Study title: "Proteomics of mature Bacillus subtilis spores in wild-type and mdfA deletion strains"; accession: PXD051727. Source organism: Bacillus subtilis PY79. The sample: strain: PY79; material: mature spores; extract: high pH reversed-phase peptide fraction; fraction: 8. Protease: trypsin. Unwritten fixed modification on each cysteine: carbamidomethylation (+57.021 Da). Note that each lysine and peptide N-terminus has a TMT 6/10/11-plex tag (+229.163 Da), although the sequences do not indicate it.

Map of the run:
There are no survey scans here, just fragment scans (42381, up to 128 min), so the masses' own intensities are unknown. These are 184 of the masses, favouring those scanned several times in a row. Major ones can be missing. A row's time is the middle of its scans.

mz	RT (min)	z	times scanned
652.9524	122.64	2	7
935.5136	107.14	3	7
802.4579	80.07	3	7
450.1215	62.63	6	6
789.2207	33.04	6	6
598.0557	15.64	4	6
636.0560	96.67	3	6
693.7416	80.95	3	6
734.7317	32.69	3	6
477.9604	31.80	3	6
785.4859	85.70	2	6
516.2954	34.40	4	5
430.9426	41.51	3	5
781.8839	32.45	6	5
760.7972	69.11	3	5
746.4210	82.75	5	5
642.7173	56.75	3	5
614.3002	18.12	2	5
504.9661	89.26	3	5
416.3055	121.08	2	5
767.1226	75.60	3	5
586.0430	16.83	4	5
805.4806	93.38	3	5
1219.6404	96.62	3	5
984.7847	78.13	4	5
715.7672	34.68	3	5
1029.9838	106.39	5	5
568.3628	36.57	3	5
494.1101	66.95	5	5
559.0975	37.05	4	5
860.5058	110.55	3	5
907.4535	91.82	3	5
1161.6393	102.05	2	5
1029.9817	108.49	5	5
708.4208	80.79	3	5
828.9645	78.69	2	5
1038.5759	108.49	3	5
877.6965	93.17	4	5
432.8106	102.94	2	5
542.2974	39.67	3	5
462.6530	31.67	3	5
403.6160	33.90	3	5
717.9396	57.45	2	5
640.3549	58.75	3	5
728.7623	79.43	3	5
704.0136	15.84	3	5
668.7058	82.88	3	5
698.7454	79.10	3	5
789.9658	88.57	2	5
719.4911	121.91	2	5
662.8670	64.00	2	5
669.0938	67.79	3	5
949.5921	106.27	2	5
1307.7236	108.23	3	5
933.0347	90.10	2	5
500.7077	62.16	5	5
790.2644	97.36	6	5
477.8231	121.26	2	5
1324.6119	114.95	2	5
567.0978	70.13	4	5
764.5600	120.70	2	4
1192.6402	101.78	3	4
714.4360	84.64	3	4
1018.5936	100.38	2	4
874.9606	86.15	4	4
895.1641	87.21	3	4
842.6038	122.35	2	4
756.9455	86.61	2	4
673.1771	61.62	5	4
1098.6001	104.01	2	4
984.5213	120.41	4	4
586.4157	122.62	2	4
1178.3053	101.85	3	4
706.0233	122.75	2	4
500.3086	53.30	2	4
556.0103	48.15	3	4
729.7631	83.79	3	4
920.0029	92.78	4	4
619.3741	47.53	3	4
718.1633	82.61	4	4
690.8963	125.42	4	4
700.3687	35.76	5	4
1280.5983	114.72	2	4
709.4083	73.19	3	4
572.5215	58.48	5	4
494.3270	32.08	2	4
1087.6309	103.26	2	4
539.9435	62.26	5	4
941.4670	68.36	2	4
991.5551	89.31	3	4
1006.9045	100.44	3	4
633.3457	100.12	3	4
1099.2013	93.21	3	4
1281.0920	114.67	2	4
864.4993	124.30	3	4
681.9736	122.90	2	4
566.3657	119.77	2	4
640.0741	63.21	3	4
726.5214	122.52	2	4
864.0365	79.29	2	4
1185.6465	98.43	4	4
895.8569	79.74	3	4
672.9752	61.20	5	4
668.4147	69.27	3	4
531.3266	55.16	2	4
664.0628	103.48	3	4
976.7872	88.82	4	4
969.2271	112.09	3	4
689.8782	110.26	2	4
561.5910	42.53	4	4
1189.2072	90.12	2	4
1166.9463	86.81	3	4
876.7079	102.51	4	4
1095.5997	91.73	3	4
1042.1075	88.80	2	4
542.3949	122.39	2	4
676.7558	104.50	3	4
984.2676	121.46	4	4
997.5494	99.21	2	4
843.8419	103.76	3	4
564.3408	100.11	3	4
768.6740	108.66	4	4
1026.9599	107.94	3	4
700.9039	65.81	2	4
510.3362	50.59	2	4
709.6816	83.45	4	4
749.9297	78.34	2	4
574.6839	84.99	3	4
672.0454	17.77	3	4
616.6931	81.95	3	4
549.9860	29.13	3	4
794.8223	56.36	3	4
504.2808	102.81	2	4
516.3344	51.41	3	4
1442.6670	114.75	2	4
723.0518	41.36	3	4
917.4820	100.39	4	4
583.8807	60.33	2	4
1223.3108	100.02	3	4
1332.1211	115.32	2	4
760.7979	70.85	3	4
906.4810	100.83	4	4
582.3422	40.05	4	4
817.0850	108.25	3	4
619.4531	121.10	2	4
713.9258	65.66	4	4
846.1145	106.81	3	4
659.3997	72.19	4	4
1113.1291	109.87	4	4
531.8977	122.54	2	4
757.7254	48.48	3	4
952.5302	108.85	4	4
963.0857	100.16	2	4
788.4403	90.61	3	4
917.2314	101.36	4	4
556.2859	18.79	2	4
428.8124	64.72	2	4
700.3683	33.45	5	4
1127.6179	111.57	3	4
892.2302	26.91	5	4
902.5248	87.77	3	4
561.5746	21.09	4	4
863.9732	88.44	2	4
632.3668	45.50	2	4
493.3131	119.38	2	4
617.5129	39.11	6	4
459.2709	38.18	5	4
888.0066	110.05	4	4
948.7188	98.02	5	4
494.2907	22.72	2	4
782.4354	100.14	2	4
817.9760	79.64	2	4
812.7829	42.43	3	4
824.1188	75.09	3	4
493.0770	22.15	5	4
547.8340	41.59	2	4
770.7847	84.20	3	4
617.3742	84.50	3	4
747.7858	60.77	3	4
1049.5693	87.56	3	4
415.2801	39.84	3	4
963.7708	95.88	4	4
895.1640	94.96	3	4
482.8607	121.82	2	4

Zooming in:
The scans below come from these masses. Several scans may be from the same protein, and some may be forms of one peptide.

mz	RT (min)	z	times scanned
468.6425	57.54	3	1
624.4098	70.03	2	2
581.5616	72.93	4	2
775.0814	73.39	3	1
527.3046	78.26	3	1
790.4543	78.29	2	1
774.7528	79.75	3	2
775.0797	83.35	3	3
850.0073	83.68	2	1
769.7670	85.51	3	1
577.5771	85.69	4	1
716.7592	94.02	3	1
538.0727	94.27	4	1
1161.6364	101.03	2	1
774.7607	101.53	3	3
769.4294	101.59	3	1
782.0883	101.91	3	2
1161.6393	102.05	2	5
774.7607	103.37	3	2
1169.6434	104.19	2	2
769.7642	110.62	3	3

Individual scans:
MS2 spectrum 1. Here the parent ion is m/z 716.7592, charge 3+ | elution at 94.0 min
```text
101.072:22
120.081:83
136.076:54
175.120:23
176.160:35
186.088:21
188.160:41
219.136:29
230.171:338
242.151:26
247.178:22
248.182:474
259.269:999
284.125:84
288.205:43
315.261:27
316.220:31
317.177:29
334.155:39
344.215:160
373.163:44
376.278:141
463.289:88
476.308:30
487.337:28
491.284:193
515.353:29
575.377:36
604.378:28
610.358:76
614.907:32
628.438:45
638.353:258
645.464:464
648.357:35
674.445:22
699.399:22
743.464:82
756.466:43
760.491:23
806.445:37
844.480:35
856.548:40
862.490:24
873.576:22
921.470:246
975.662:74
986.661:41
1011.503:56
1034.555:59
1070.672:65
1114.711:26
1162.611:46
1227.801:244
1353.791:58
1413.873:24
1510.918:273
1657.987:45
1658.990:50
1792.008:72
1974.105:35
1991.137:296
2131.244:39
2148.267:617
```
Annotated peaks: 376.278 y1 +K, 645.464 y3 +LR, 760.491 y4 +D, 873.576 y5 +I, 986.661 y6 +L, 1114.711 y7 +Q, 1227.801 y8 +L, 1413.873 y10 +AD, 1510.918 y11 +P, 1657.987 y12 +F, 344.215 b1 +N, 491.284 b2 +F, 638.353 b3 +F, 806.445 b5 +PA, 921.470 b6 +D, 1034.555 b7 +L, 1162.611 b8 +Q, 515.353 y2-NH3, 628.438 y3-NH3, 743.464 y4-NH3, 856.548 y5-NH3, 316.220 a1, 463.289 a2, 610.358 a3, 2148.267 precursor, 242.151 int LQ, 284.125 int PAD, 101.072 Q immonium, 120.081 F immonium, 230.171 cleaved tag, 1658.990 y12 isotope
Peptide: NFFPADLQLIDLRK, probability 99%
Source protein: Putative sporulation hydrolase CotR (cotR, O06996)

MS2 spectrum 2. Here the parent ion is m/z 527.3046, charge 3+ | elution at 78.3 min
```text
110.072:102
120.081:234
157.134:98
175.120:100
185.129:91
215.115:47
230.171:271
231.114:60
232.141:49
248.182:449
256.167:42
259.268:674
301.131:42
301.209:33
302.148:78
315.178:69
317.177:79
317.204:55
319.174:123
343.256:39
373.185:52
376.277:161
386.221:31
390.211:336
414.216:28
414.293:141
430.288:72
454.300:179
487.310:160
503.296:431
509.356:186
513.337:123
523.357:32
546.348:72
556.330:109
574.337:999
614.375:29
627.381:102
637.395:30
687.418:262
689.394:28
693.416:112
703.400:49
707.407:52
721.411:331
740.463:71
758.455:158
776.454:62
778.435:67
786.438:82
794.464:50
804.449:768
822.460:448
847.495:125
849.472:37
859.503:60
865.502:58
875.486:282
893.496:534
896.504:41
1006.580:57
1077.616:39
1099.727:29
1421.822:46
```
Annotated peaks: 175.120 y1 +R, 232.141 y2 +G, 319.174 y3 +S, 390.211 y4 +A, 503.296 y5 +L, 687.418 y7 +LA, 758.455 y8 +A, 859.503 y9 +T, 317.204 b1 +S, 430.288 b2 +I, 487.310 b3 +G, 574.337 b4 +S, 721.411 b5 +F, 822.460 b6 +T, 893.496 b7 +A, 1006.580 b8 +L, 1077.616 b9 +A, 215.115 y2-NH3, 302.148 y3-NH3, 373.185 y4-NH3, 556.330 b4-H2O, 703.400 b5-H2O, 804.449 b6-H2O, 875.486 b7-H2O, 546.348 a4, 693.416 a5, 794.464 a6, 865.502 a7, 157.134 int AL-CO, 185.129 int AL, 256.167 int ALA, 120.081 F immonium, 230.171 cleaved tag
Peptide: SIGSFTALALASGR, probability 99%
Source protein: Putative sporulation hydrolase CotR (cotR, O06996)

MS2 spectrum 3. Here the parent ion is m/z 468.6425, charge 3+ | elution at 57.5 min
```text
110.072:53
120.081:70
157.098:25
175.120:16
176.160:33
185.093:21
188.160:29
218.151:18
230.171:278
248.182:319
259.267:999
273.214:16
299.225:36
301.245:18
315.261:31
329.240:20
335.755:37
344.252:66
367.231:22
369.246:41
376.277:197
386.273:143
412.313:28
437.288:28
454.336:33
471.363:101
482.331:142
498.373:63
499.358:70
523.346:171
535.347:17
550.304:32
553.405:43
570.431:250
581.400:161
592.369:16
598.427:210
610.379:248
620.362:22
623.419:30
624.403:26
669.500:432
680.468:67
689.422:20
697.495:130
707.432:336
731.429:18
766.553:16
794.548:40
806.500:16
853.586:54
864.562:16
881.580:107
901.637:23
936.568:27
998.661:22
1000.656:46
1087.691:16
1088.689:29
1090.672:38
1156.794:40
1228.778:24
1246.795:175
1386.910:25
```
Annotated peaks: 376.277 y1 +K, 523.346 y2 +F, 610.379 y3 +S, 707.432 y4 +P, 806.500 y5 +V, 386.273 b1 +R, 499.358 b2 +I, 598.427 b3 +V, 697.495 b4 +V, 794.548 b5 +P, 881.580 b6 +S, 592.369 y3-H2O, 689.422 y4-H2O, 482.331 b2-NH3, 581.400 b3-NH3, 680.468 b4-NH3, 864.562 b6-NH3, 471.363 a2, 570.431 a3, 669.500 a4, 766.553 a5, 853.586 a6, 157.098 int PS-CO, 185.093 int PS, 120.081 F immonium, 230.171 cleaved tag
Peptide: RIVVPSFK, probability 99%
Source protein: Putative sporulation hydrolase CotR (cotR, O06996)

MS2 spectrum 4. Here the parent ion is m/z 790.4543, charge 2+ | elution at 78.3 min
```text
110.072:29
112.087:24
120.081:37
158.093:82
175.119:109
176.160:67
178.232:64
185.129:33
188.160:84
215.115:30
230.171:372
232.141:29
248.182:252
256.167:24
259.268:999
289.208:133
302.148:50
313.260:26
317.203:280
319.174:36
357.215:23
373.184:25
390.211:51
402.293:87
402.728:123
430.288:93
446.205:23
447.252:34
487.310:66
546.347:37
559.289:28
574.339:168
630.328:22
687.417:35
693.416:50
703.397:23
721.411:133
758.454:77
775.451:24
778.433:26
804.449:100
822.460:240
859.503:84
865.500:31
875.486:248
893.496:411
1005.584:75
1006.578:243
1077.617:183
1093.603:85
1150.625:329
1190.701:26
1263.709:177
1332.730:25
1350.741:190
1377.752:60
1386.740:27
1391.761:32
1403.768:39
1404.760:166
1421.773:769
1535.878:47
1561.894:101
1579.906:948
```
Same neutral mass as scan 2, in a different charge state and at about the same time. The peaks in common include scan 2's b9, y1, y2, y3, y4, y7, y8 and y9.
Annotated peaks: 175.119 y1 +R, 232.141 y2 +G, 319.174 y3 +S, 390.211 y4 +A, 687.417 y7 +LAL, 758.454 y8 +A, 859.503 y9 +T, 1093.603 y11 +SF, 1150.625 y12 +G, 1263.709 y13 +I, 317.203 b1 +S, 430.288 b2 +I, 487.310 b3 +G, 574.339 b4 +S, 721.411 b5 +F, 822.460 b6 +T, 893.496 b7 +A, 1006.578 b8 +L, 1077.617 b9 +A, 1190.701 b10 +L, 158.093 y1-NH3, 215.115 y2-NH3, 302.148 y3-NH3, 373.184 y4-NH3, 703.397 b5-H2O, 804.449 b6-H2O, 875.486 b7-H2O, 289.208 a1, 402.293 a2, 546.347 a4, 693.416 a5, 865.500 a7, 1579.906 precursor, 185.129 int AL, 256.167 int ALA, 357.215 int TALA, 112.087 R-NH3 immonium, 120.081 F immonium, 230.171 cleaved tag
Peptide: SIGSFTALALASGR, probability 99%
Source protein: Putative sporulation hydrolase CotR (cotR, O06996)

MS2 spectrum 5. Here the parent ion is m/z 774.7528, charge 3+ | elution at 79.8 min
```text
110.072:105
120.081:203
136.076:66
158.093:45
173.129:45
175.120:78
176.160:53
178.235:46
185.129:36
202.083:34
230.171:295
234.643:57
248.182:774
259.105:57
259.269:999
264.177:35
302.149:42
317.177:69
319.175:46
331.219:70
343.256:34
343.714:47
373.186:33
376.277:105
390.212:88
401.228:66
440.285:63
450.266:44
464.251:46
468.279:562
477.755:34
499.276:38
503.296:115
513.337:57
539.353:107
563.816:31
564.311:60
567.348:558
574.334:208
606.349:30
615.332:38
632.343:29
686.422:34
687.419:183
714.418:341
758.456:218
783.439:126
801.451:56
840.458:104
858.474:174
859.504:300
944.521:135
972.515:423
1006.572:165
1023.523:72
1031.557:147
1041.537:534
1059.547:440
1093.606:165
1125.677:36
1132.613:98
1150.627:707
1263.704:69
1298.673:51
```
Relative to scan 4, this peptide measures about 742.34 Da heavier. Shared peaks include scan 4's y3, y4, y7, y8, y9, y11, y12 and y13. Moved by the same mass: that scan's b1 to 1059.547 (b8 here).
Annotated peaks: 175.120 y1 +R, 319.175 y3 +SG, 390.212 y4 +A, 503.296 y5 +L, 574.334 y6 +A, 687.419 y7 +L, 758.456 y8 +A, 859.504 y9 +T, 1006.572 y10 +F, 1093.606 y11 +S, 1150.627 y12 +G, 1263.704 y13 +I, 331.219 b1 +T, 468.279 b2 +H, 234.643 b2++, 567.348 b3 +V, 714.418 b4 +F, 801.451 b5 +S, 401.228 b5++, 858.474 b6 +G, 972.515 b7 +N, 1059.547 b8 +S, 615.332 b10++ +IG, 158.093 y1-NH3, 302.149 y3-NH3, 373.186 y4-NH3, 1132.613 y12-H2O, 450.266 b2-H2O, 783.439 b5-H2O, 840.458 b6-H2O, 477.755 b7-H2O++, 1041.537 b8-H2O, 1298.673 b11-H2O, 440.285 a2, 539.353 a3, 686.422 a4, 944.521 a7, 1031.557 a8, 185.129 int AL, 202.083 int NS, 259.105 int SGN, 110.072 H immonium, 120.081 F immonium, 230.171 cleaved tag
Peptide: THVFSGNSIGSFTALALASGR, probability 99%
Source protein: Putative sporulation hydrolase CotR (cotR, O06996)

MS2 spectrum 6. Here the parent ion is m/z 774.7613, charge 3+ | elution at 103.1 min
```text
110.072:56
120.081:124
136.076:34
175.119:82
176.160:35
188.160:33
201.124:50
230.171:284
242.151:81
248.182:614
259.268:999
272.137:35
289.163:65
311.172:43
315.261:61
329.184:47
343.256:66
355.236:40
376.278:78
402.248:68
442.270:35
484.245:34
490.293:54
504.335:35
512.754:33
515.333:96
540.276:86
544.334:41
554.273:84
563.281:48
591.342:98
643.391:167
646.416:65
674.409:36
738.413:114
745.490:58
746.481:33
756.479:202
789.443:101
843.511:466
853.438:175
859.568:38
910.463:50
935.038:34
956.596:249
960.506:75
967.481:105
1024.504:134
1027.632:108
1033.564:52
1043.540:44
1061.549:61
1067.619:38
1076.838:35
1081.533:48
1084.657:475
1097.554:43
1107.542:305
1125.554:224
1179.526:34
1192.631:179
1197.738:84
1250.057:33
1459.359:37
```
Annotated peaks: 175.119 y1 +R, 289.163 y2 +N, 402.248 y3 +L, 515.333 y4 +L, 643.391 y5 +Q, 756.479 y6 +L, 843.511 y7 +S, 956.596 y8 +L, 1027.632 y9 +A, 1084.657 y10 +G, 1197.738 y11 +L, 343.256 b1 +I, 490.293 b2 +M(+15.99), 591.342 b3 +T, 738.413 b4 +F, 853.438 b5 +D, 910.463 b6 +G, 967.481 b7 +G, 1024.504 b8 +G, 1125.554 b9 +T, 272.137 y2-NH3, 1067.619 y10-NH3, 674.409 b4-CH4SO, 789.443 b5-CH4SO, 960.506 b8-CH4SO, 1061.549 b9-CH4SO, 1107.542 b9-H2O, 315.261 a1, 1097.554 a9, 201.124 int LS, 242.151 int LQ, 311.172 int SLQ-H2O, 329.184 int SLQ, 355.236 int LQL, 442.270 int LSLQ, 120.081 F immonium, 230.171 cleaved tag
Peptide: IM(+15.99)TFDGGGTLGALSLQLLNR, probability 99%
Source protein: Putative sporulation hydrolase CotR (cotR, O06996)

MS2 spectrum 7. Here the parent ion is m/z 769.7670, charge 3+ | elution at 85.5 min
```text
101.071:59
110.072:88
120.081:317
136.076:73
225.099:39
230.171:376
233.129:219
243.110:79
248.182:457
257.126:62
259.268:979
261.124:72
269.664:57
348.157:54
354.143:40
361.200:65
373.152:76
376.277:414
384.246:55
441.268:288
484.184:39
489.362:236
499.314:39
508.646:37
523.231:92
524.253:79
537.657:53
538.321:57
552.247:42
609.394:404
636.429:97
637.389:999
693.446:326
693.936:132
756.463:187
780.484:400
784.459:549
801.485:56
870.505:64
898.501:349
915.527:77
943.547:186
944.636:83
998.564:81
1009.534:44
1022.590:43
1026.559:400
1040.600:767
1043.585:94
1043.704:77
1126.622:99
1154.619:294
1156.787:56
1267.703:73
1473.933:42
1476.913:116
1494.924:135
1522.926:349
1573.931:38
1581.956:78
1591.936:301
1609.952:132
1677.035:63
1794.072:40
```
Annotated peaks: 376.277 y1 +K, 489.362 y2 +I, 636.429 y3 +F, 693.446 y4 +G, 780.484 y5 +S, 943.547 y6 +Y, 1040.600 y7 +P, 384.246 b2 +PG, 441.268 b3 +G, 538.321 b4 +P, 637.389 b5 +V, 784.459 b6 +F, 898.501 b7 +N, 1026.559 b8 +Q, 1154.619 b9 +Q, 1267.703 b10 +L, 1022.590 y7-H2O, 1009.534 b8-NH3, 609.394 a5, 756.463 a6, 870.505 a7, 998.564 a8, 1126.622 a9, 233.129 int PY-CO, 243.110 int NQ, 257.126 int QQ, 261.124 int PY, 348.157 int PYS, 552.247 int PYSGF, 101.071 Q immonium, 120.081 F immonium, 136.076 Y immonium, 230.171 cleaved tag
Peptide: PGGPVFNQQLPYSGFIK, probability 99%
Source protein: Putative sporulation hydrolase CotR (cotR, O06996)

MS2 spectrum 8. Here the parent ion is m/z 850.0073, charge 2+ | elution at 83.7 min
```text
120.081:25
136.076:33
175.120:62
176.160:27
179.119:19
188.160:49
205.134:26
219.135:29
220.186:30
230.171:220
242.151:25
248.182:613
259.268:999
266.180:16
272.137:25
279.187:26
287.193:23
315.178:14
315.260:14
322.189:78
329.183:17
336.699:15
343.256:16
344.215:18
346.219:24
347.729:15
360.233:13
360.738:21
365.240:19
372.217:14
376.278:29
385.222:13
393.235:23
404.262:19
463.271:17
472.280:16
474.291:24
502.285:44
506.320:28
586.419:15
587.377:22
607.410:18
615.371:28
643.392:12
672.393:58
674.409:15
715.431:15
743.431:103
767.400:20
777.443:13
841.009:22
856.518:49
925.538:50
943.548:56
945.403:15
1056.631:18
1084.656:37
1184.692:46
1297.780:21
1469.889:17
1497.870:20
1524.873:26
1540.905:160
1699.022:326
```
Against scan 6, the neutral mass is about 623.26 Da lighter. Shared peaks include that scan's y1, y5 and y10. Shifted by that mass: that scan's b6 to 287.193 (b1 here), b7 to 344.215 (b2 here), b9 to 502.285 (b4 here).
Annotated peaks: 175.120 y1 +R, 643.392 y5, 1084.656 y10, 287.193 b1 +G, 344.215 b2 +G, 502.285 b4 +GT, 615.371 b5 +L, 672.393 b6 +G, 743.431 b7 +A, 856.518 b8 +L, 943.548 b9 +S, 1056.631 b10 +L, 1184.692 b11 +Q, 1297.780 b12 +L, 272.137 y2-NH3, 385.222 y3-NH3, 925.538 b9-H2O, 474.291 a4, 587.377 a5, 715.431 a7, 841.009 precursor-H2O++, 1699.022 precursor, 230.171 cleaved tag
Peptide: GGGTLGALSLQLLNR, probability 99%
Source protein: Putative sporulation hydrolase CotR (cotR, O06996)

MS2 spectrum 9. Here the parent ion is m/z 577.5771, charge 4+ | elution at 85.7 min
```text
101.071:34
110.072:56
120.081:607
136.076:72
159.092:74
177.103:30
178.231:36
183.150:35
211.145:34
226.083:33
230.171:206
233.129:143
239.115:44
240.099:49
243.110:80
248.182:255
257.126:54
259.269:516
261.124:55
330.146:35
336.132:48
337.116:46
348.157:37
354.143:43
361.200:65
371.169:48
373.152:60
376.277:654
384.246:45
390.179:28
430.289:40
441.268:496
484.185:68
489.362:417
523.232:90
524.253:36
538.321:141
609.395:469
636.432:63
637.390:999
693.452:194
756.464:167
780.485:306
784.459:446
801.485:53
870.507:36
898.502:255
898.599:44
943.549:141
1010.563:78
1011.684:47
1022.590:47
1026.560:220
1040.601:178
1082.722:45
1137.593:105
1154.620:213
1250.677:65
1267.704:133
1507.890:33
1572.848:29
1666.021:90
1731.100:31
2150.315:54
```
The same neutral mass as scan 7, at another charge and at about the same time. Recurring here: that scan's b10, y1, y2, y3, y4, y5, y6 and y7.
Annotated peaks: 376.277 y1 +K, 489.362 y2 +I, 636.432 y3 +F, 693.452 y4 +G, 780.485 y5 +S, 943.549 y6 +Y, 1040.601 y7 +P, 384.246 b2 +PG, 441.268 b3 +G, 538.321 b4 +P, 637.390 b5 +V, 784.459 b6 +F, 898.502 b7 +N, 1026.560 b8 +Q, 1154.620 b9 +Q, 1267.704 b10 +L, 1022.590 y7-H2O, 1137.593 b9-NH3, 1250.677 b10-NH3, 609.395 a5, 756.464 a6, 870.507 a7, 183.150 int LP-CO, 211.145 int LP, 233.129 int PY-CO, 243.110 int NQ, 257.126 int QQ, 261.124 int PY, 330.146 int PYS-H2O, 348.157 int PYS, 371.169 int NQQ, 390.179 int FNQ, 101.071 Q immonium, 120.081 F immonium, 136.076 Y immonium, 230.171 cleaved tag
Peptide: PGGPVFNQQLPYSGFIK, probability 99%
Source protein: Putative sporulation hydrolase CotR (cotR, O06996)

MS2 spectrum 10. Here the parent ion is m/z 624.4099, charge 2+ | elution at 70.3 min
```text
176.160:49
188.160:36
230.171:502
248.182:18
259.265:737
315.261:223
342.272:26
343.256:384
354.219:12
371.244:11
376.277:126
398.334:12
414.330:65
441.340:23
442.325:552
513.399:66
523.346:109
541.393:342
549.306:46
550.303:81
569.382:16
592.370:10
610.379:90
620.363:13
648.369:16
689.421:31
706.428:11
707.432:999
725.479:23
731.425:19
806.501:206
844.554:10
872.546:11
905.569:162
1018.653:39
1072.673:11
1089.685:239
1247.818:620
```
Relative to scan 3, this peptide measures about 156.10 Da lighter. The peaks in common include scan 3's y1, y2, y3, y4 and y5. Moved by the same mass: scan 3's b2 to 343.256 (b1 here), b3 to 442.325 (b2 here), b4 to 541.393 (b3 here), b6 to 725.479 (b5 here).
Annotated peaks: 376.277 y1 +K, 523.346 y2 +F, 610.379 y3 +S, 707.432 y4 +P, 354.219 y4++, 806.501 y5 +V, 905.569 y6 +V, 343.256 b1 +I, 442.325 b2 +V, 541.393 b3 +V, 725.479 b5 +PS, 872.546 b6 +F, 592.370 y3-H2O, 689.421 y4-H2O, 315.261 a1, 414.330 a2, 513.399 a3, 844.554 a6, 1247.818 precursor, 230.171 cleaved tag
Peptide: IVVPSFK, probability 99%
Source protein: Putative sporulation hydrolase CotR (cotR, O06996)

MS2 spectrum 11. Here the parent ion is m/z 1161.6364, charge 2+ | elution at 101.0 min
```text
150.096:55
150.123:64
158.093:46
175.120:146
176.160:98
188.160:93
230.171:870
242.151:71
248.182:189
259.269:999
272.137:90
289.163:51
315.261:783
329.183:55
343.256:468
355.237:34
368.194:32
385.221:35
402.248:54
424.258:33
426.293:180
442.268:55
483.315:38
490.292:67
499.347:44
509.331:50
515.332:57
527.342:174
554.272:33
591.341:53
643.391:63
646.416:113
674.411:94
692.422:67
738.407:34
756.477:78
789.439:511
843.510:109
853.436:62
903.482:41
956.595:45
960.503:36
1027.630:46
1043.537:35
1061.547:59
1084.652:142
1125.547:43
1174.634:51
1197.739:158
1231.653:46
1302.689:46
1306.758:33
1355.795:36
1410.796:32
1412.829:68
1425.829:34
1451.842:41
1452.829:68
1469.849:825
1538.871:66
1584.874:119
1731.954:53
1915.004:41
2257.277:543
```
Same neutral mass as scan 6, at another charge, but 2 min earlier. The peaks in common include that scan's y4, y5, y6, y7, y8, y9, y10 and y11.
Annotated peaks: 175.120 y1 +R, 289.163 y2 +N, 402.248 y3 +L, 515.332 y4 +L, 643.391 y5 +Q, 756.477 y6 +L, 843.510 y7 +S, 956.595 y8 +L, 1027.630 y9 +A, 1084.652 y10 +G, 1197.739 y11 +L, 1355.795 y13 +GT, 1412.829 y14 +G, 1469.849 y15 +G, 1584.874 y16 +D, 1731.954 y17 +F, 343.256 b1 +I, 490.292 b2 +M(+15.99), 591.341 b3 +T, 738.407 b4 +F, 853.436 b5 +D, 1125.547 b9, 158.093 y1-NH3, 272.137 y2-NH3, 385.221 y3-NH3, 1451.842 y15-H2O, 1452.829 y15-NH3, 426.293 b2-CH4SO, 527.342 b3-CH4SO, 674.411 b4-CH4SO, 789.439 b5-CH4SO, 903.482 b7-CH4SO, 960.503 b8-CH4SO, 1061.547 b9-CH4SO, 1174.634 b10-CH4SO, 1231.653 b11-CH4SO, 1302.689 b12-CH4SO, 315.261 a1, 242.151 int LQ, 329.183 int SLQ, 355.237 int LQL, 442.268 int LSLQ, 230.171 cleaved tag
Peptide: IM(+15.99)TFDGGGTLGALSLQLLNR, probability 99%
Source protein: Putative sporulation hydrolase CotR (cotR, O06996)

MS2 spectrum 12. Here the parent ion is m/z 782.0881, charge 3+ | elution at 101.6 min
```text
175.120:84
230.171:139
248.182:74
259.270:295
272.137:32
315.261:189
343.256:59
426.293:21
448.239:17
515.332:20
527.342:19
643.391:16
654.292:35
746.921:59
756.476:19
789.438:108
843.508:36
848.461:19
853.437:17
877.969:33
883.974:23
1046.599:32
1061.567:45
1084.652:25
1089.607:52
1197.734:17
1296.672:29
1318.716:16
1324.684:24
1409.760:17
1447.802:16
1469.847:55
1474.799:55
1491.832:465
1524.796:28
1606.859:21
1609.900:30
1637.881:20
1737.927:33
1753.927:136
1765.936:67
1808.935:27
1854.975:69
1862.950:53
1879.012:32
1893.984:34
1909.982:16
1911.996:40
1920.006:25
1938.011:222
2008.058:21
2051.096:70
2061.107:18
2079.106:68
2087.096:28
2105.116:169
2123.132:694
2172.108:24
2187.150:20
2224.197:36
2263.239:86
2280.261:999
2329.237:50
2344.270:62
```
Annotated peaks: 175.120 y1 +R, 515.332 y4 +LLN, 643.391 y5 +Q, 756.476 y6 +L, 843.508 y7 +S, 1084.652 y10 +GAL, 1197.734 y11 +L, 1469.847 y15, 1606.859 y16 +D(+21.98), 1753.927 y17 +F, 1854.975 y18 +T, 343.256 b1 +I, 272.137 y2-NH3, 1938.011 y19-CH4SO, 426.293 b2-CH4SO, 527.342 b3-CH4SO, 1324.684 b12-CH4SO, 1524.796 b14-CH4SO, 1637.881 b15-CH4SO, 1765.936 b16-CH4SO, 1879.012 b17-CH4SO, 315.261 a1, 2344.270 precursor, 230.171 cleaved tag
Peptide: IM(+15.99)TFDGGGTLGALSLQLLNR with a sodium ion in place of a proton (+21.982 Da) (unlocalised), probability 40%
Source protein: Putative sporulation hydrolase CotR (cotR, O06996), if the peptide is right

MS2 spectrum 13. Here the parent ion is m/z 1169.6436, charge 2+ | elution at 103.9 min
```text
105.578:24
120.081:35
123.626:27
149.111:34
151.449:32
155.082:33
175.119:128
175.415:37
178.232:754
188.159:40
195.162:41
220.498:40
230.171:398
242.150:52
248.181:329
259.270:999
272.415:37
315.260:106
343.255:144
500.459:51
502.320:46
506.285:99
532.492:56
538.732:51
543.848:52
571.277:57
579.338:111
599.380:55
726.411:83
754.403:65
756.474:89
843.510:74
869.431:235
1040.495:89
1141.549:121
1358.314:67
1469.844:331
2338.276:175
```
Annotated peaks: 175.119 y1 +R, 756.474 y6, 843.510 y7 +S, 1469.844 y15, 343.255 b1 +I, 506.285 b2 +M(+31.99), 754.403 b4 +TF, 869.431 b5 +D, 1040.495 b8 +GGG, 1141.549 b9 +T, 315.260 a1, 579.338 a3, 726.411 a4, 2338.276 precursor, 242.150 int LGA, 120.081 F immonium, 230.171 cleaved tag
Peptide: IM(+31.99)TFDGGGTLGALSLQLLNR, probability 40%
Source protein: Putative sporulation hydrolase CotR (cotR, O06996), if the peptide is right

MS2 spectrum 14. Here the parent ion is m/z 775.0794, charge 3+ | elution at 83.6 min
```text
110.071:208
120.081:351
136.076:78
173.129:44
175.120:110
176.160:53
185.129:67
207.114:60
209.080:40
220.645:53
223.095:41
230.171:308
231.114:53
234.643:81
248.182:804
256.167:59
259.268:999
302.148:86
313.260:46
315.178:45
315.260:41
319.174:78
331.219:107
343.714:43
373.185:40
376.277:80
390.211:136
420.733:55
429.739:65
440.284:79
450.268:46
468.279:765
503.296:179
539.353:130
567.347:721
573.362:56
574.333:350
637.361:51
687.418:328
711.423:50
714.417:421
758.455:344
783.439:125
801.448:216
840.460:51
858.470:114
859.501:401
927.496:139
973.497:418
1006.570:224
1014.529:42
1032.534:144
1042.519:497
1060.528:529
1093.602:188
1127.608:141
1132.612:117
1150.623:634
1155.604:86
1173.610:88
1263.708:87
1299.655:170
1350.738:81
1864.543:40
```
Compared with scan 5, the neutral mass is about 0.98 Da heavier. The peaks in common include scan 5's y6, y7, y8, y9, y10, y11, y12 and y13. Moved by the same mass: scan 5's b7 to 973.497, b8 to 1060.528.
Annotated peaks: 175.120 y1 +R, 319.174 y3 +SG, 390.211 y4 +A, 503.296 y5 +L, 574.333 y6 +A, 687.418 y7 +L, 758.455 y8 +A, 859.501 y9 +T, 1006.570 y10 +F, 1093.602 y11 +S, 1150.623 y12 +G, 1263.708 y13 +I, 1350.738 y14 +S, 331.219 b1 +T, 468.279 b2 +H, 234.643 b2++, 567.347 b3 +V, 714.417 b4 +F, 801.448 b5 +S, 858.470 b6 +G, 429.739 b6++, 973.497 b7 +N(+0.98), 1060.528 b8 +S, 1173.610 b9 +I, 302.148 y3-NH3, 373.185 y4-NH3, 1132.612 y12-H2O, 450.268 b2-H2O, 783.439 b5-H2O, 840.460 b6-H2O, 420.733 b6-H2O++, 1042.519 b8-H2O, 1155.604 b9-H2O, 1299.655 b11-H2O, 440.284 a2, 539.353 a3, 1032.534 a8, 185.129 int AL, 256.167 int ALA, 110.071 H immonium, 120.081 F immonium, 230.171 cleaved tag
Peptide: THVFSGN(+0.98)SIGSFTALALASGR, probability 99%
Source protein: Putative sporulation hydrolase CotR (cotR, O06996)

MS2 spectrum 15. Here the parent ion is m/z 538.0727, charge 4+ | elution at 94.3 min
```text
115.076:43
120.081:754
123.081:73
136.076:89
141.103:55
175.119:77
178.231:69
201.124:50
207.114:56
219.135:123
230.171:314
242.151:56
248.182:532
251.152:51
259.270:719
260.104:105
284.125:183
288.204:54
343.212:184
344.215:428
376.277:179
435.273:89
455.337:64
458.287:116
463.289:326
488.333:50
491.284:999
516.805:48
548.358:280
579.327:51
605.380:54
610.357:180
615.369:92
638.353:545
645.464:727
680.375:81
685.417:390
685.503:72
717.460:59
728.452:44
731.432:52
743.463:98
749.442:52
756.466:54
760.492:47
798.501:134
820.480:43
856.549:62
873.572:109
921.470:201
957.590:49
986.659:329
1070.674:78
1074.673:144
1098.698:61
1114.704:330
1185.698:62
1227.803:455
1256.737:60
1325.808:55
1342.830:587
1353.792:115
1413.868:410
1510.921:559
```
Annotated peaks: 376.277 y1 +K, 645.464 y3 +LR, 760.492 y4 +D, 873.572 y5 +I, 986.659 y6 +L, 1227.803 y8 +LQ, 1342.830 y9 +D, 1413.868 y10 +A, 1510.921 y11 +P, 344.215 b1 +N, 491.284 b2 +F, 638.353 b3 +F, 921.470 b6 +PAD, 743.463 y4-NH3, 856.549 y5-NH3, 1325.808 y9-NH3, 463.289 a2, 610.357 a3, 242.151 int LQ, 284.125 int PAD, 120.081 F immonium, 230.171 cleaved tag
Peptide: NFFPADLQLIDLRK at M+1, probability 99%
Source protein: Putative sporulation hydrolase CotR (cotR, O06996)

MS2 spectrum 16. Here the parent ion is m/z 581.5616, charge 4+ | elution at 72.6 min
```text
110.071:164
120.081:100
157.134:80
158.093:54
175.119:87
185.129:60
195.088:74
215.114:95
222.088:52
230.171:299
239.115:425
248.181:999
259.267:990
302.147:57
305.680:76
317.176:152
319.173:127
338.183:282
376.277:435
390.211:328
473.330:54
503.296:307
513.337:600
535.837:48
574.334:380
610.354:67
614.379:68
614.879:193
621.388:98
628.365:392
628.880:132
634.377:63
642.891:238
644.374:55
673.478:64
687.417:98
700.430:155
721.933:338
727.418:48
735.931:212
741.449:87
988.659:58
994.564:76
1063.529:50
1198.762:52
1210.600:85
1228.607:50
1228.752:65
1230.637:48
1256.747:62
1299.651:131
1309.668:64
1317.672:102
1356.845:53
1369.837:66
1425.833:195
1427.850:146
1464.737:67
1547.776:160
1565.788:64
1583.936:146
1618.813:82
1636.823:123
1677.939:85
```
Same neutral mass as scan 14, at another charge, but 11 min earlier. Shared peaks include that scan's y1, y3, y4, y5, y6 and y7.
Annotated peaks: 175.119 y1 +R, 319.173 y3 +SG, 390.211 y4 +A, 503.296 y5 +L, 574.334 y6 +A, 687.417 y7 +L, 1230.637 b10, 1317.672 b11 +S, 1464.737 b12 +F, 1565.788 b13 +T, 1636.823 b14 +A, 158.093 y1-NH3, 215.114 y2-NH3, 302.147 y3-NH3, 1299.651 b11-H2O, 1547.776 b13-H2O, 1618.813 b14-H2O, 110.071 H immonium, 120.081 F immonium, 230.171 cleaved tag
Peptide: THVFSGN(+0.98)SIGSFTALALASGR, probability 85%
Source protein: Putative sporulation hydrolase CotR (cotR, O06996)

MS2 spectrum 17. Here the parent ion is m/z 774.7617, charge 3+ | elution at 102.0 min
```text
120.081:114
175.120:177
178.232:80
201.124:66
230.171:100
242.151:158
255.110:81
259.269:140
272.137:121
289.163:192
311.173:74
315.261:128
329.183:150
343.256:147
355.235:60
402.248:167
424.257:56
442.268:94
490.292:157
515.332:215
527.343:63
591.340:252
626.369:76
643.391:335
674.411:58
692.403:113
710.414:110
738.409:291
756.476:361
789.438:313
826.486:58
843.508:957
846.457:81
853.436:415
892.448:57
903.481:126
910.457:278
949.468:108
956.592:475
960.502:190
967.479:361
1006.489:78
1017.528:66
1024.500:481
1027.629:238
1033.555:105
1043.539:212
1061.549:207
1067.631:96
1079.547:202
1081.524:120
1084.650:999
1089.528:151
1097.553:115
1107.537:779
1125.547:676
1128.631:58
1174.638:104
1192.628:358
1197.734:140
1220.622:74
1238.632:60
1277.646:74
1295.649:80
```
Same precursor as scan 6. Shared peaks include that scan's y4, y5, y6, y7, y8, y9, y10 and y11.
Annotated peaks: 175.120 y1 +R, 289.163 y2 +N, 402.248 y3 +L, 515.332 y4 +L, 643.391 y5 +Q, 756.476 y6 +L, 843.508 y7 +S, 956.592 y8 +L, 1027.629 y9 +A, 1084.650 y10 +G, 1197.734 y11 +L, 343.256 b1 +I, 490.292 b2 +M(+15.99), 591.340 b3 +T, 738.409 b4 +F, 853.436 b5 +D, 910.457 b6 +G, 967.479 b7 +G, 1024.500 b8 +G, 1125.547 b9 +T, 1238.632 b10 +L, 1295.649 b11 +G, 272.137 y2-NH3, 626.369 y5-NH3, 826.486 y7-NH3, 1067.631 y10-NH3, 527.343 b3-CH4SO, 674.411 b4-CH4SO, 789.438 b5-CH4SO, 846.457 b6-CH4SO, 892.448 b6-H2O, 903.481 b7-CH4SO, 949.468 b7-H2O, 960.502 b8-CH4SO, 1006.489 b8-H2O, 1061.549 b9-CH4SO, 1107.537 b9-H2O, 1174.638 b10-CH4SO, 1220.622 b10-H2O, 1277.646 b11-H2O, 315.261 a1, 710.414 a4, 1097.553 a9, 201.124 int LS, 242.151 int LQ, 311.173 int SLQ-H2O, 329.183 int SLQ, 355.235 int LQL, 442.268 int LSLQ, 120.081 F immonium, 230.171 cleaved tag
Peptide: IM(+15.99)TFDGGGTLGALSLQLLNR, probability 99%
Source protein: Putative sporulation hydrolase CotR (cotR, O06996)

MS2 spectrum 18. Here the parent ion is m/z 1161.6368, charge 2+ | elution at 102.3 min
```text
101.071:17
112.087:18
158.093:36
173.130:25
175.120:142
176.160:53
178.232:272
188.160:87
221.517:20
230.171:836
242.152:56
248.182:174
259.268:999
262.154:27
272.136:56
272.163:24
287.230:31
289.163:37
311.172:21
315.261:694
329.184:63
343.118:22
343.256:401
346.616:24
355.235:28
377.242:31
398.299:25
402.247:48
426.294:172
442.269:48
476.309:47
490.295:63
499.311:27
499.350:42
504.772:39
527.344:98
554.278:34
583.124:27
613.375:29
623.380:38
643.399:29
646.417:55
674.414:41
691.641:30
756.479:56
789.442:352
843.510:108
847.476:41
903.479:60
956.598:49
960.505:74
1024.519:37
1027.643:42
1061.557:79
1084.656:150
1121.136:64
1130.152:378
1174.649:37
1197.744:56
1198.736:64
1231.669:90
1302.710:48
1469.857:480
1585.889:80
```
The same precursor as scan 11. Shared peaks include that scan's y5, y6, y7, y8, y9, y10, y11 and y15.
Annotated peaks: 175.120 y1 +R, 289.163 y2 +N, 402.247 y3 +L, 643.399 y5 +QL, 756.479 y6 +L, 843.510 y7 +S, 956.598 y8 +L, 1027.643 y9 +A, 1084.656 y10 +G, 1197.744 y11 +L, 1469.857 y15, 343.256 b1 +I, 490.295 b2 +M(+15.99), 1024.519 b8, 158.093 y1-NH3, 272.136 y2-NH3, 426.294 b2-CH4SO, 527.344 b3-CH4SO, 674.414 b4-CH4SO, 789.442 b5-CH4SO, 903.479 b7-CH4SO, 960.505 b8-CH4SO, 1061.557 b9-CH4SO, 1231.669 b11-CH4SO, 315.261 a1, 242.152 int LGA, 272.163 int GTL, 311.172 int SLQ-H2O, 329.184 int SLQ, 355.235 int LQL, 442.269 int LSLQ, 101.071 Q immonium, 112.087 R-NH3 immonium, 230.171 cleaved tag
Peptide: IM(+15.99)TFDGGGTLGALSLQLLNR, probability 99%
Source protein: Putative sporulation hydrolase CotR (cotR, O06996)

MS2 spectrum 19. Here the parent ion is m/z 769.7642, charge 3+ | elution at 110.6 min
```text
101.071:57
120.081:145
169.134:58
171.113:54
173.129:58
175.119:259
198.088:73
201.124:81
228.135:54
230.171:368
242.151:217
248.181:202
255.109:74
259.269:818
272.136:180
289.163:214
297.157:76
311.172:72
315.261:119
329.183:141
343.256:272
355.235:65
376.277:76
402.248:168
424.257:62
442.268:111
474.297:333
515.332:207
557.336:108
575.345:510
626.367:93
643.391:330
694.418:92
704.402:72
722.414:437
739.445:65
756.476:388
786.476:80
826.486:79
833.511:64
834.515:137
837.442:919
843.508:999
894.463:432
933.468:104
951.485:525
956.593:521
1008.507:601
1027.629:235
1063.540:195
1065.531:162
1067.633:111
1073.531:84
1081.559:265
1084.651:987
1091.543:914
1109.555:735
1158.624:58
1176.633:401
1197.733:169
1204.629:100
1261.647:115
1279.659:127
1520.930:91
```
Annotated peaks: 175.119 y1 +R, 289.163 y2 +N, 402.248 y3 +L, 515.332 y4 +L, 643.391 y5 +Q, 756.476 y6 +L, 843.508 y7 +S, 956.593 y8 +L, 1027.629 y9 +A, 1084.651 y10 +G, 1197.733 y11 +L, 343.256 b1 +I, 474.297 b2 +M, 575.345 b3 +T, 722.414 b4 +F, 837.442 b5 +D, 894.463 b6 +G, 951.485 b7 +G, 1008.507 b8 +G, 1109.555 b9 +T, 1279.659 b11 +LG, 272.136 y2-NH3, 626.367 y5-NH3, 739.445 y6-NH3, 826.486 y7-NH3, 1067.633 y10-NH3, 557.336 b3-H2O, 704.402 b4-H2O, 933.468 b7-H2O, 1091.543 b9-H2O, 1204.629 b10-H2O, 1261.647 b11-H2O, 315.261 a1, 694.418 a4, 1081.559 a9, 171.113 int LG, 173.129 int LS-CO, 201.124 int LS, 228.135 int LN, 242.151 int LQ, 311.172 int SLQ-H2O, 329.183 int SLQ, 355.235 int LQL, 442.268 int LSLQ, 101.071 Q immonium, 120.081 F immonium, 230.171 cleaved tag
Peptide: IMTFDGGGTLGALSLQLLNR at M+1, probability 99%
Source protein: Putative sporulation hydrolase CotR (cotR, O06996)

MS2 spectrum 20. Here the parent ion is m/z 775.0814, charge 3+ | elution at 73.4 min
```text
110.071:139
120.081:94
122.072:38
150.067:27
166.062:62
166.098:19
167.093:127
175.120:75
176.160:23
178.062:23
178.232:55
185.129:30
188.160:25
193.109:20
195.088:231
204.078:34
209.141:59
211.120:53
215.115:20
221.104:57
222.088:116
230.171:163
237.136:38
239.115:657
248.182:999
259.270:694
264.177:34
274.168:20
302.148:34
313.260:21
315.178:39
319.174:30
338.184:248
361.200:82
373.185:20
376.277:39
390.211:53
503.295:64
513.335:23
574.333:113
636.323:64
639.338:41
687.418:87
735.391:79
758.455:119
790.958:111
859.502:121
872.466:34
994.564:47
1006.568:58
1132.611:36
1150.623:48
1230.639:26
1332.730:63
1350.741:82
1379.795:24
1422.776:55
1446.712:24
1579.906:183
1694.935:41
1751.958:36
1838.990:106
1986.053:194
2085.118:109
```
The same neutral mass as scan 16, at another charge. Shared peaks include that scan's b10, y1, y3, y4, y5, y6 and y7.
Annotated peaks: 175.120 y1 +R, 319.174 y3 +SG, 390.211 y4 +A, 503.295 y5 +L, 574.333 y6 +A, 687.418 y7 +L, 758.455 y8 +A, 859.502 y9 +T, 1006.568 y10 +F, 1150.623 y12 +GS, 1350.741 y14 +SI, 1230.639 b10, 215.115 y2-NH3, 302.148 y3-NH3, 373.185 y4-NH3, 1132.611 y12-H2O, 1332.730 y14-H2O, 110.071 H immonium, 120.081 F immonium, 230.171 cleaved tag
Peptide: THVFSGN(+0.98)SIGSFTALALASGR, probability 85%
Source protein: Putative sporulation hydrolase CotR (cotR, O06996)

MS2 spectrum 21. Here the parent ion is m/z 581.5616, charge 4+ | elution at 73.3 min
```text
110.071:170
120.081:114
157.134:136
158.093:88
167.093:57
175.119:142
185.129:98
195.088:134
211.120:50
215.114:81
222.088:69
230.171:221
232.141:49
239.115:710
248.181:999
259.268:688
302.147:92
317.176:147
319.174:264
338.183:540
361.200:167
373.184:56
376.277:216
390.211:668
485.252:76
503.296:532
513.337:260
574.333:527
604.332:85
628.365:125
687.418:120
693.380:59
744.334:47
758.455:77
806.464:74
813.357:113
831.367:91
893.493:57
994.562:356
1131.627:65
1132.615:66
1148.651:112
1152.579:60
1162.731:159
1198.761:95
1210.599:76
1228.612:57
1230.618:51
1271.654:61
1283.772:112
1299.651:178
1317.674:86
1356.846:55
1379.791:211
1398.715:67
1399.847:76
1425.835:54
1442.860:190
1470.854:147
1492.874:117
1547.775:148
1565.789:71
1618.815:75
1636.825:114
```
Same precursor as scan 16. The peaks in common include scan 16's b13, b14, y1, y3, y4, y5, y6 and y7.
Annotated peaks: 175.119 y1 +R, 232.141 y2 +G, 319.174 y3 +S, 390.211 y4 +A, 503.296 y5 +L, 574.333 y6 +A, 687.418 y7 +L, 758.455 y8 +A, 1317.674 b11, 1565.789 b13 +FT, 1636.825 b14 +A, 158.093 y1-NH3, 215.114 y2-NH3, 302.147 y3-NH3, 373.184 y4-NH3, 1132.615 y12-H2O, 1299.651 b11-H2O, 1547.775 b13-H2O, 1618.815 b14-H2O, 110.071 H immonium, 120.081 F immonium, 230.171 cleaved tag
Peptide: THVFSGN(+0.98)SIGSFTALALASGR, probability 85%
Source protein: Putative sporulation hydrolase CotR (cotR, O06996)

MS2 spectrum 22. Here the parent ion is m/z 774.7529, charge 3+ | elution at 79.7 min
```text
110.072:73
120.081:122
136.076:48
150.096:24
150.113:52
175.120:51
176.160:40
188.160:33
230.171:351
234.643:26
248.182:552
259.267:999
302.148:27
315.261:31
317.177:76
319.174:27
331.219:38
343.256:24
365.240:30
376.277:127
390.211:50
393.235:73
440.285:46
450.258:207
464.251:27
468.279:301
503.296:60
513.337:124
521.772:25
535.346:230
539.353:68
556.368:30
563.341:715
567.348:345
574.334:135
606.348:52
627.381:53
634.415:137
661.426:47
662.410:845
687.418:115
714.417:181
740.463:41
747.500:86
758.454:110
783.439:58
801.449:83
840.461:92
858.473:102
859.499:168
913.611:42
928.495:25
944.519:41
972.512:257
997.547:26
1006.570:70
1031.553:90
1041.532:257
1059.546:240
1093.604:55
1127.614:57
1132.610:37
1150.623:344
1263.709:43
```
The same precursor as scan 5 and at about the same time. The peaks in common include scan 5's y6, y7, y8, y9, y10, y11, y12 and y13.
Annotated peaks: 175.120 y1 +R, 319.174 y3 +SG, 390.211 y4 +A, 503.296 y5 +L, 574.334 y6 +A, 687.418 y7 +L, 758.454 y8 +A, 859.499 y9 +T, 1006.570 y10 +F, 1093.604 y11 +S, 1150.623 y12 +G, 1263.709 y13 +I, 331.219 b1 +T, 468.279 b2 +H, 234.643 b2++, 567.348 b3 +V, 714.417 b4 +F, 801.449 b5 +S, 858.473 b6 +G, 972.512 b7 +N, 1059.546 b8 +S, 302.148 y3-NH3, 1132.610 y12-H2O, 783.439 b5-H2O, 840.461 b6-H2O, 1041.532 b8-H2O, 440.285 a2, 539.353 a3, 944.519 a7, 1031.553 a8, 110.072 H immonium, 120.081 F immonium, 230.171 cleaved tag
Peptide: THVFSGNSIGSFTALALASGR, probability 99%
Source protein: Putative sporulation hydrolase CotR (cotR, O06996)

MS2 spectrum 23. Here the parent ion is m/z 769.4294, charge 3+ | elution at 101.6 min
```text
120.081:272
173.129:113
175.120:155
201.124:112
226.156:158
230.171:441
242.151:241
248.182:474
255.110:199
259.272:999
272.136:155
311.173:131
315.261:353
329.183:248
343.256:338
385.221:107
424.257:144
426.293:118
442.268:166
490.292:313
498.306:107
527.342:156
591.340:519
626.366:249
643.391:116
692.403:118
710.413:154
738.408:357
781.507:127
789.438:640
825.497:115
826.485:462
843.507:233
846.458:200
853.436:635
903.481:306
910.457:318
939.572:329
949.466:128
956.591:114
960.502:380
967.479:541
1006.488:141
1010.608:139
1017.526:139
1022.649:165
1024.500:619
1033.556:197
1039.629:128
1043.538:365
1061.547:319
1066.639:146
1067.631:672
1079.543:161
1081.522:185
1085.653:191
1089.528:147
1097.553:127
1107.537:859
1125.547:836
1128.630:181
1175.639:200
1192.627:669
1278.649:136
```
Relative to scan 11, the neutral mass is about 15.99 Da lighter. Shared peaks include scan 11's b1, y1, y5, y7 and y8.
Annotated peaks: 175.120 y1 +R, 643.391 y5, 843.507 y7 +SL, 956.591 y8 +L, 343.256 b1 +I, 272.136 y2-NH3, 385.221 y3-NH3, 498.306 y4-NH3, 626.366 y5-NH3, 825.497 y7-H2O, 826.485 y7-NH3, 939.572 y8-NH3, 1010.608 y9-NH3, 1066.639 y10-H2O, 1067.631 y10-NH3, 315.261 a1, 242.151 int LGA, 311.173 int SLQ-H2O, 329.183 int SLQ, 442.268 int LSLQ, 120.081 F immonium, 230.171 cleaved tag
Peptide: IMTFDGGGTLGALSLQLLNR, probability 90%
Source protein: Putative sporulation hydrolase CotR (cotR, O06996)

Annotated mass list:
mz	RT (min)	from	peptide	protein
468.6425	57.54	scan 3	RIVVPSFK	cotR
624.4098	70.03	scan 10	IVVPSFK	cotR
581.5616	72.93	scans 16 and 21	THVFSGN(+0.98)SIGSFTALALASGR	cotR
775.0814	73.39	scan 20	THVFSGN(+0.98)SIGSFTALALASGR	cotR
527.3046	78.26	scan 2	SIGSFTALALASGR	cotR
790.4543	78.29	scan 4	SIGSFTALALASGR	cotR
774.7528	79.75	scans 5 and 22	THVFSGNSIGSFTALALASGR	cotR
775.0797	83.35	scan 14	THVFSGN(+0.98)SIGSFTALALASGR	cotR
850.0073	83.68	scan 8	GGGTLGALSLQLLNR	cotR
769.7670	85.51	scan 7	PGGPVFNQQLPYSGFIK	cotR
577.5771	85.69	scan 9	PGGPVFNQQLPYSGFIK	cotR
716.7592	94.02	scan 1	NFFPADLQLIDLRK	cotR
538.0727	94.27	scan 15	NFFPADLQLIDLRK at M+1	cotR
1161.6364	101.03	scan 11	IM(+15.99)TFDGGGTLGALSLQLLNR	cotR
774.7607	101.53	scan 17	IM(+15.99)TFDGGGTLGALSLQLLNR	cotR
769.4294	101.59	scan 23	IMTFDGGGTLGALSLQLLNR	cotR
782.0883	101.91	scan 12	IM(+15.99)TFDGGGTLGALSLQLLNR with a sodium ion in place of a proton (+21.982 Da) (unlocalised) (only a guess)	cotR, if the peptide is right
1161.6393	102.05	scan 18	IM(+15.99)TFDGGGTLGALSLQLLNR	cotR
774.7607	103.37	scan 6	IM(+15.99)TFDGGGTLGALSLQLLNR	cotR
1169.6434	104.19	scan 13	IM(+31.99)TFDGGGTLGALSLQLLNR (only a guess)	cotR, if the peptide is right
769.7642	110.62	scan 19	IMTFDGGGTLGALSLQLLNR at M+1	cotR

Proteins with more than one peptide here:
- Scans 1, 2, 3, 4, 5, 6, 7, 8, 9, 10, 11, 14, 15, 16, 17, 18, 19, 20, 21, 22 and 23: 8 peptides of Putative sporulation hydrolase CotR (cotR, O06996). These scans cover residues 6-25, 37-57, 79-95 and 99-120 of its 320 residues. Scans 12 and 13 may belong here too.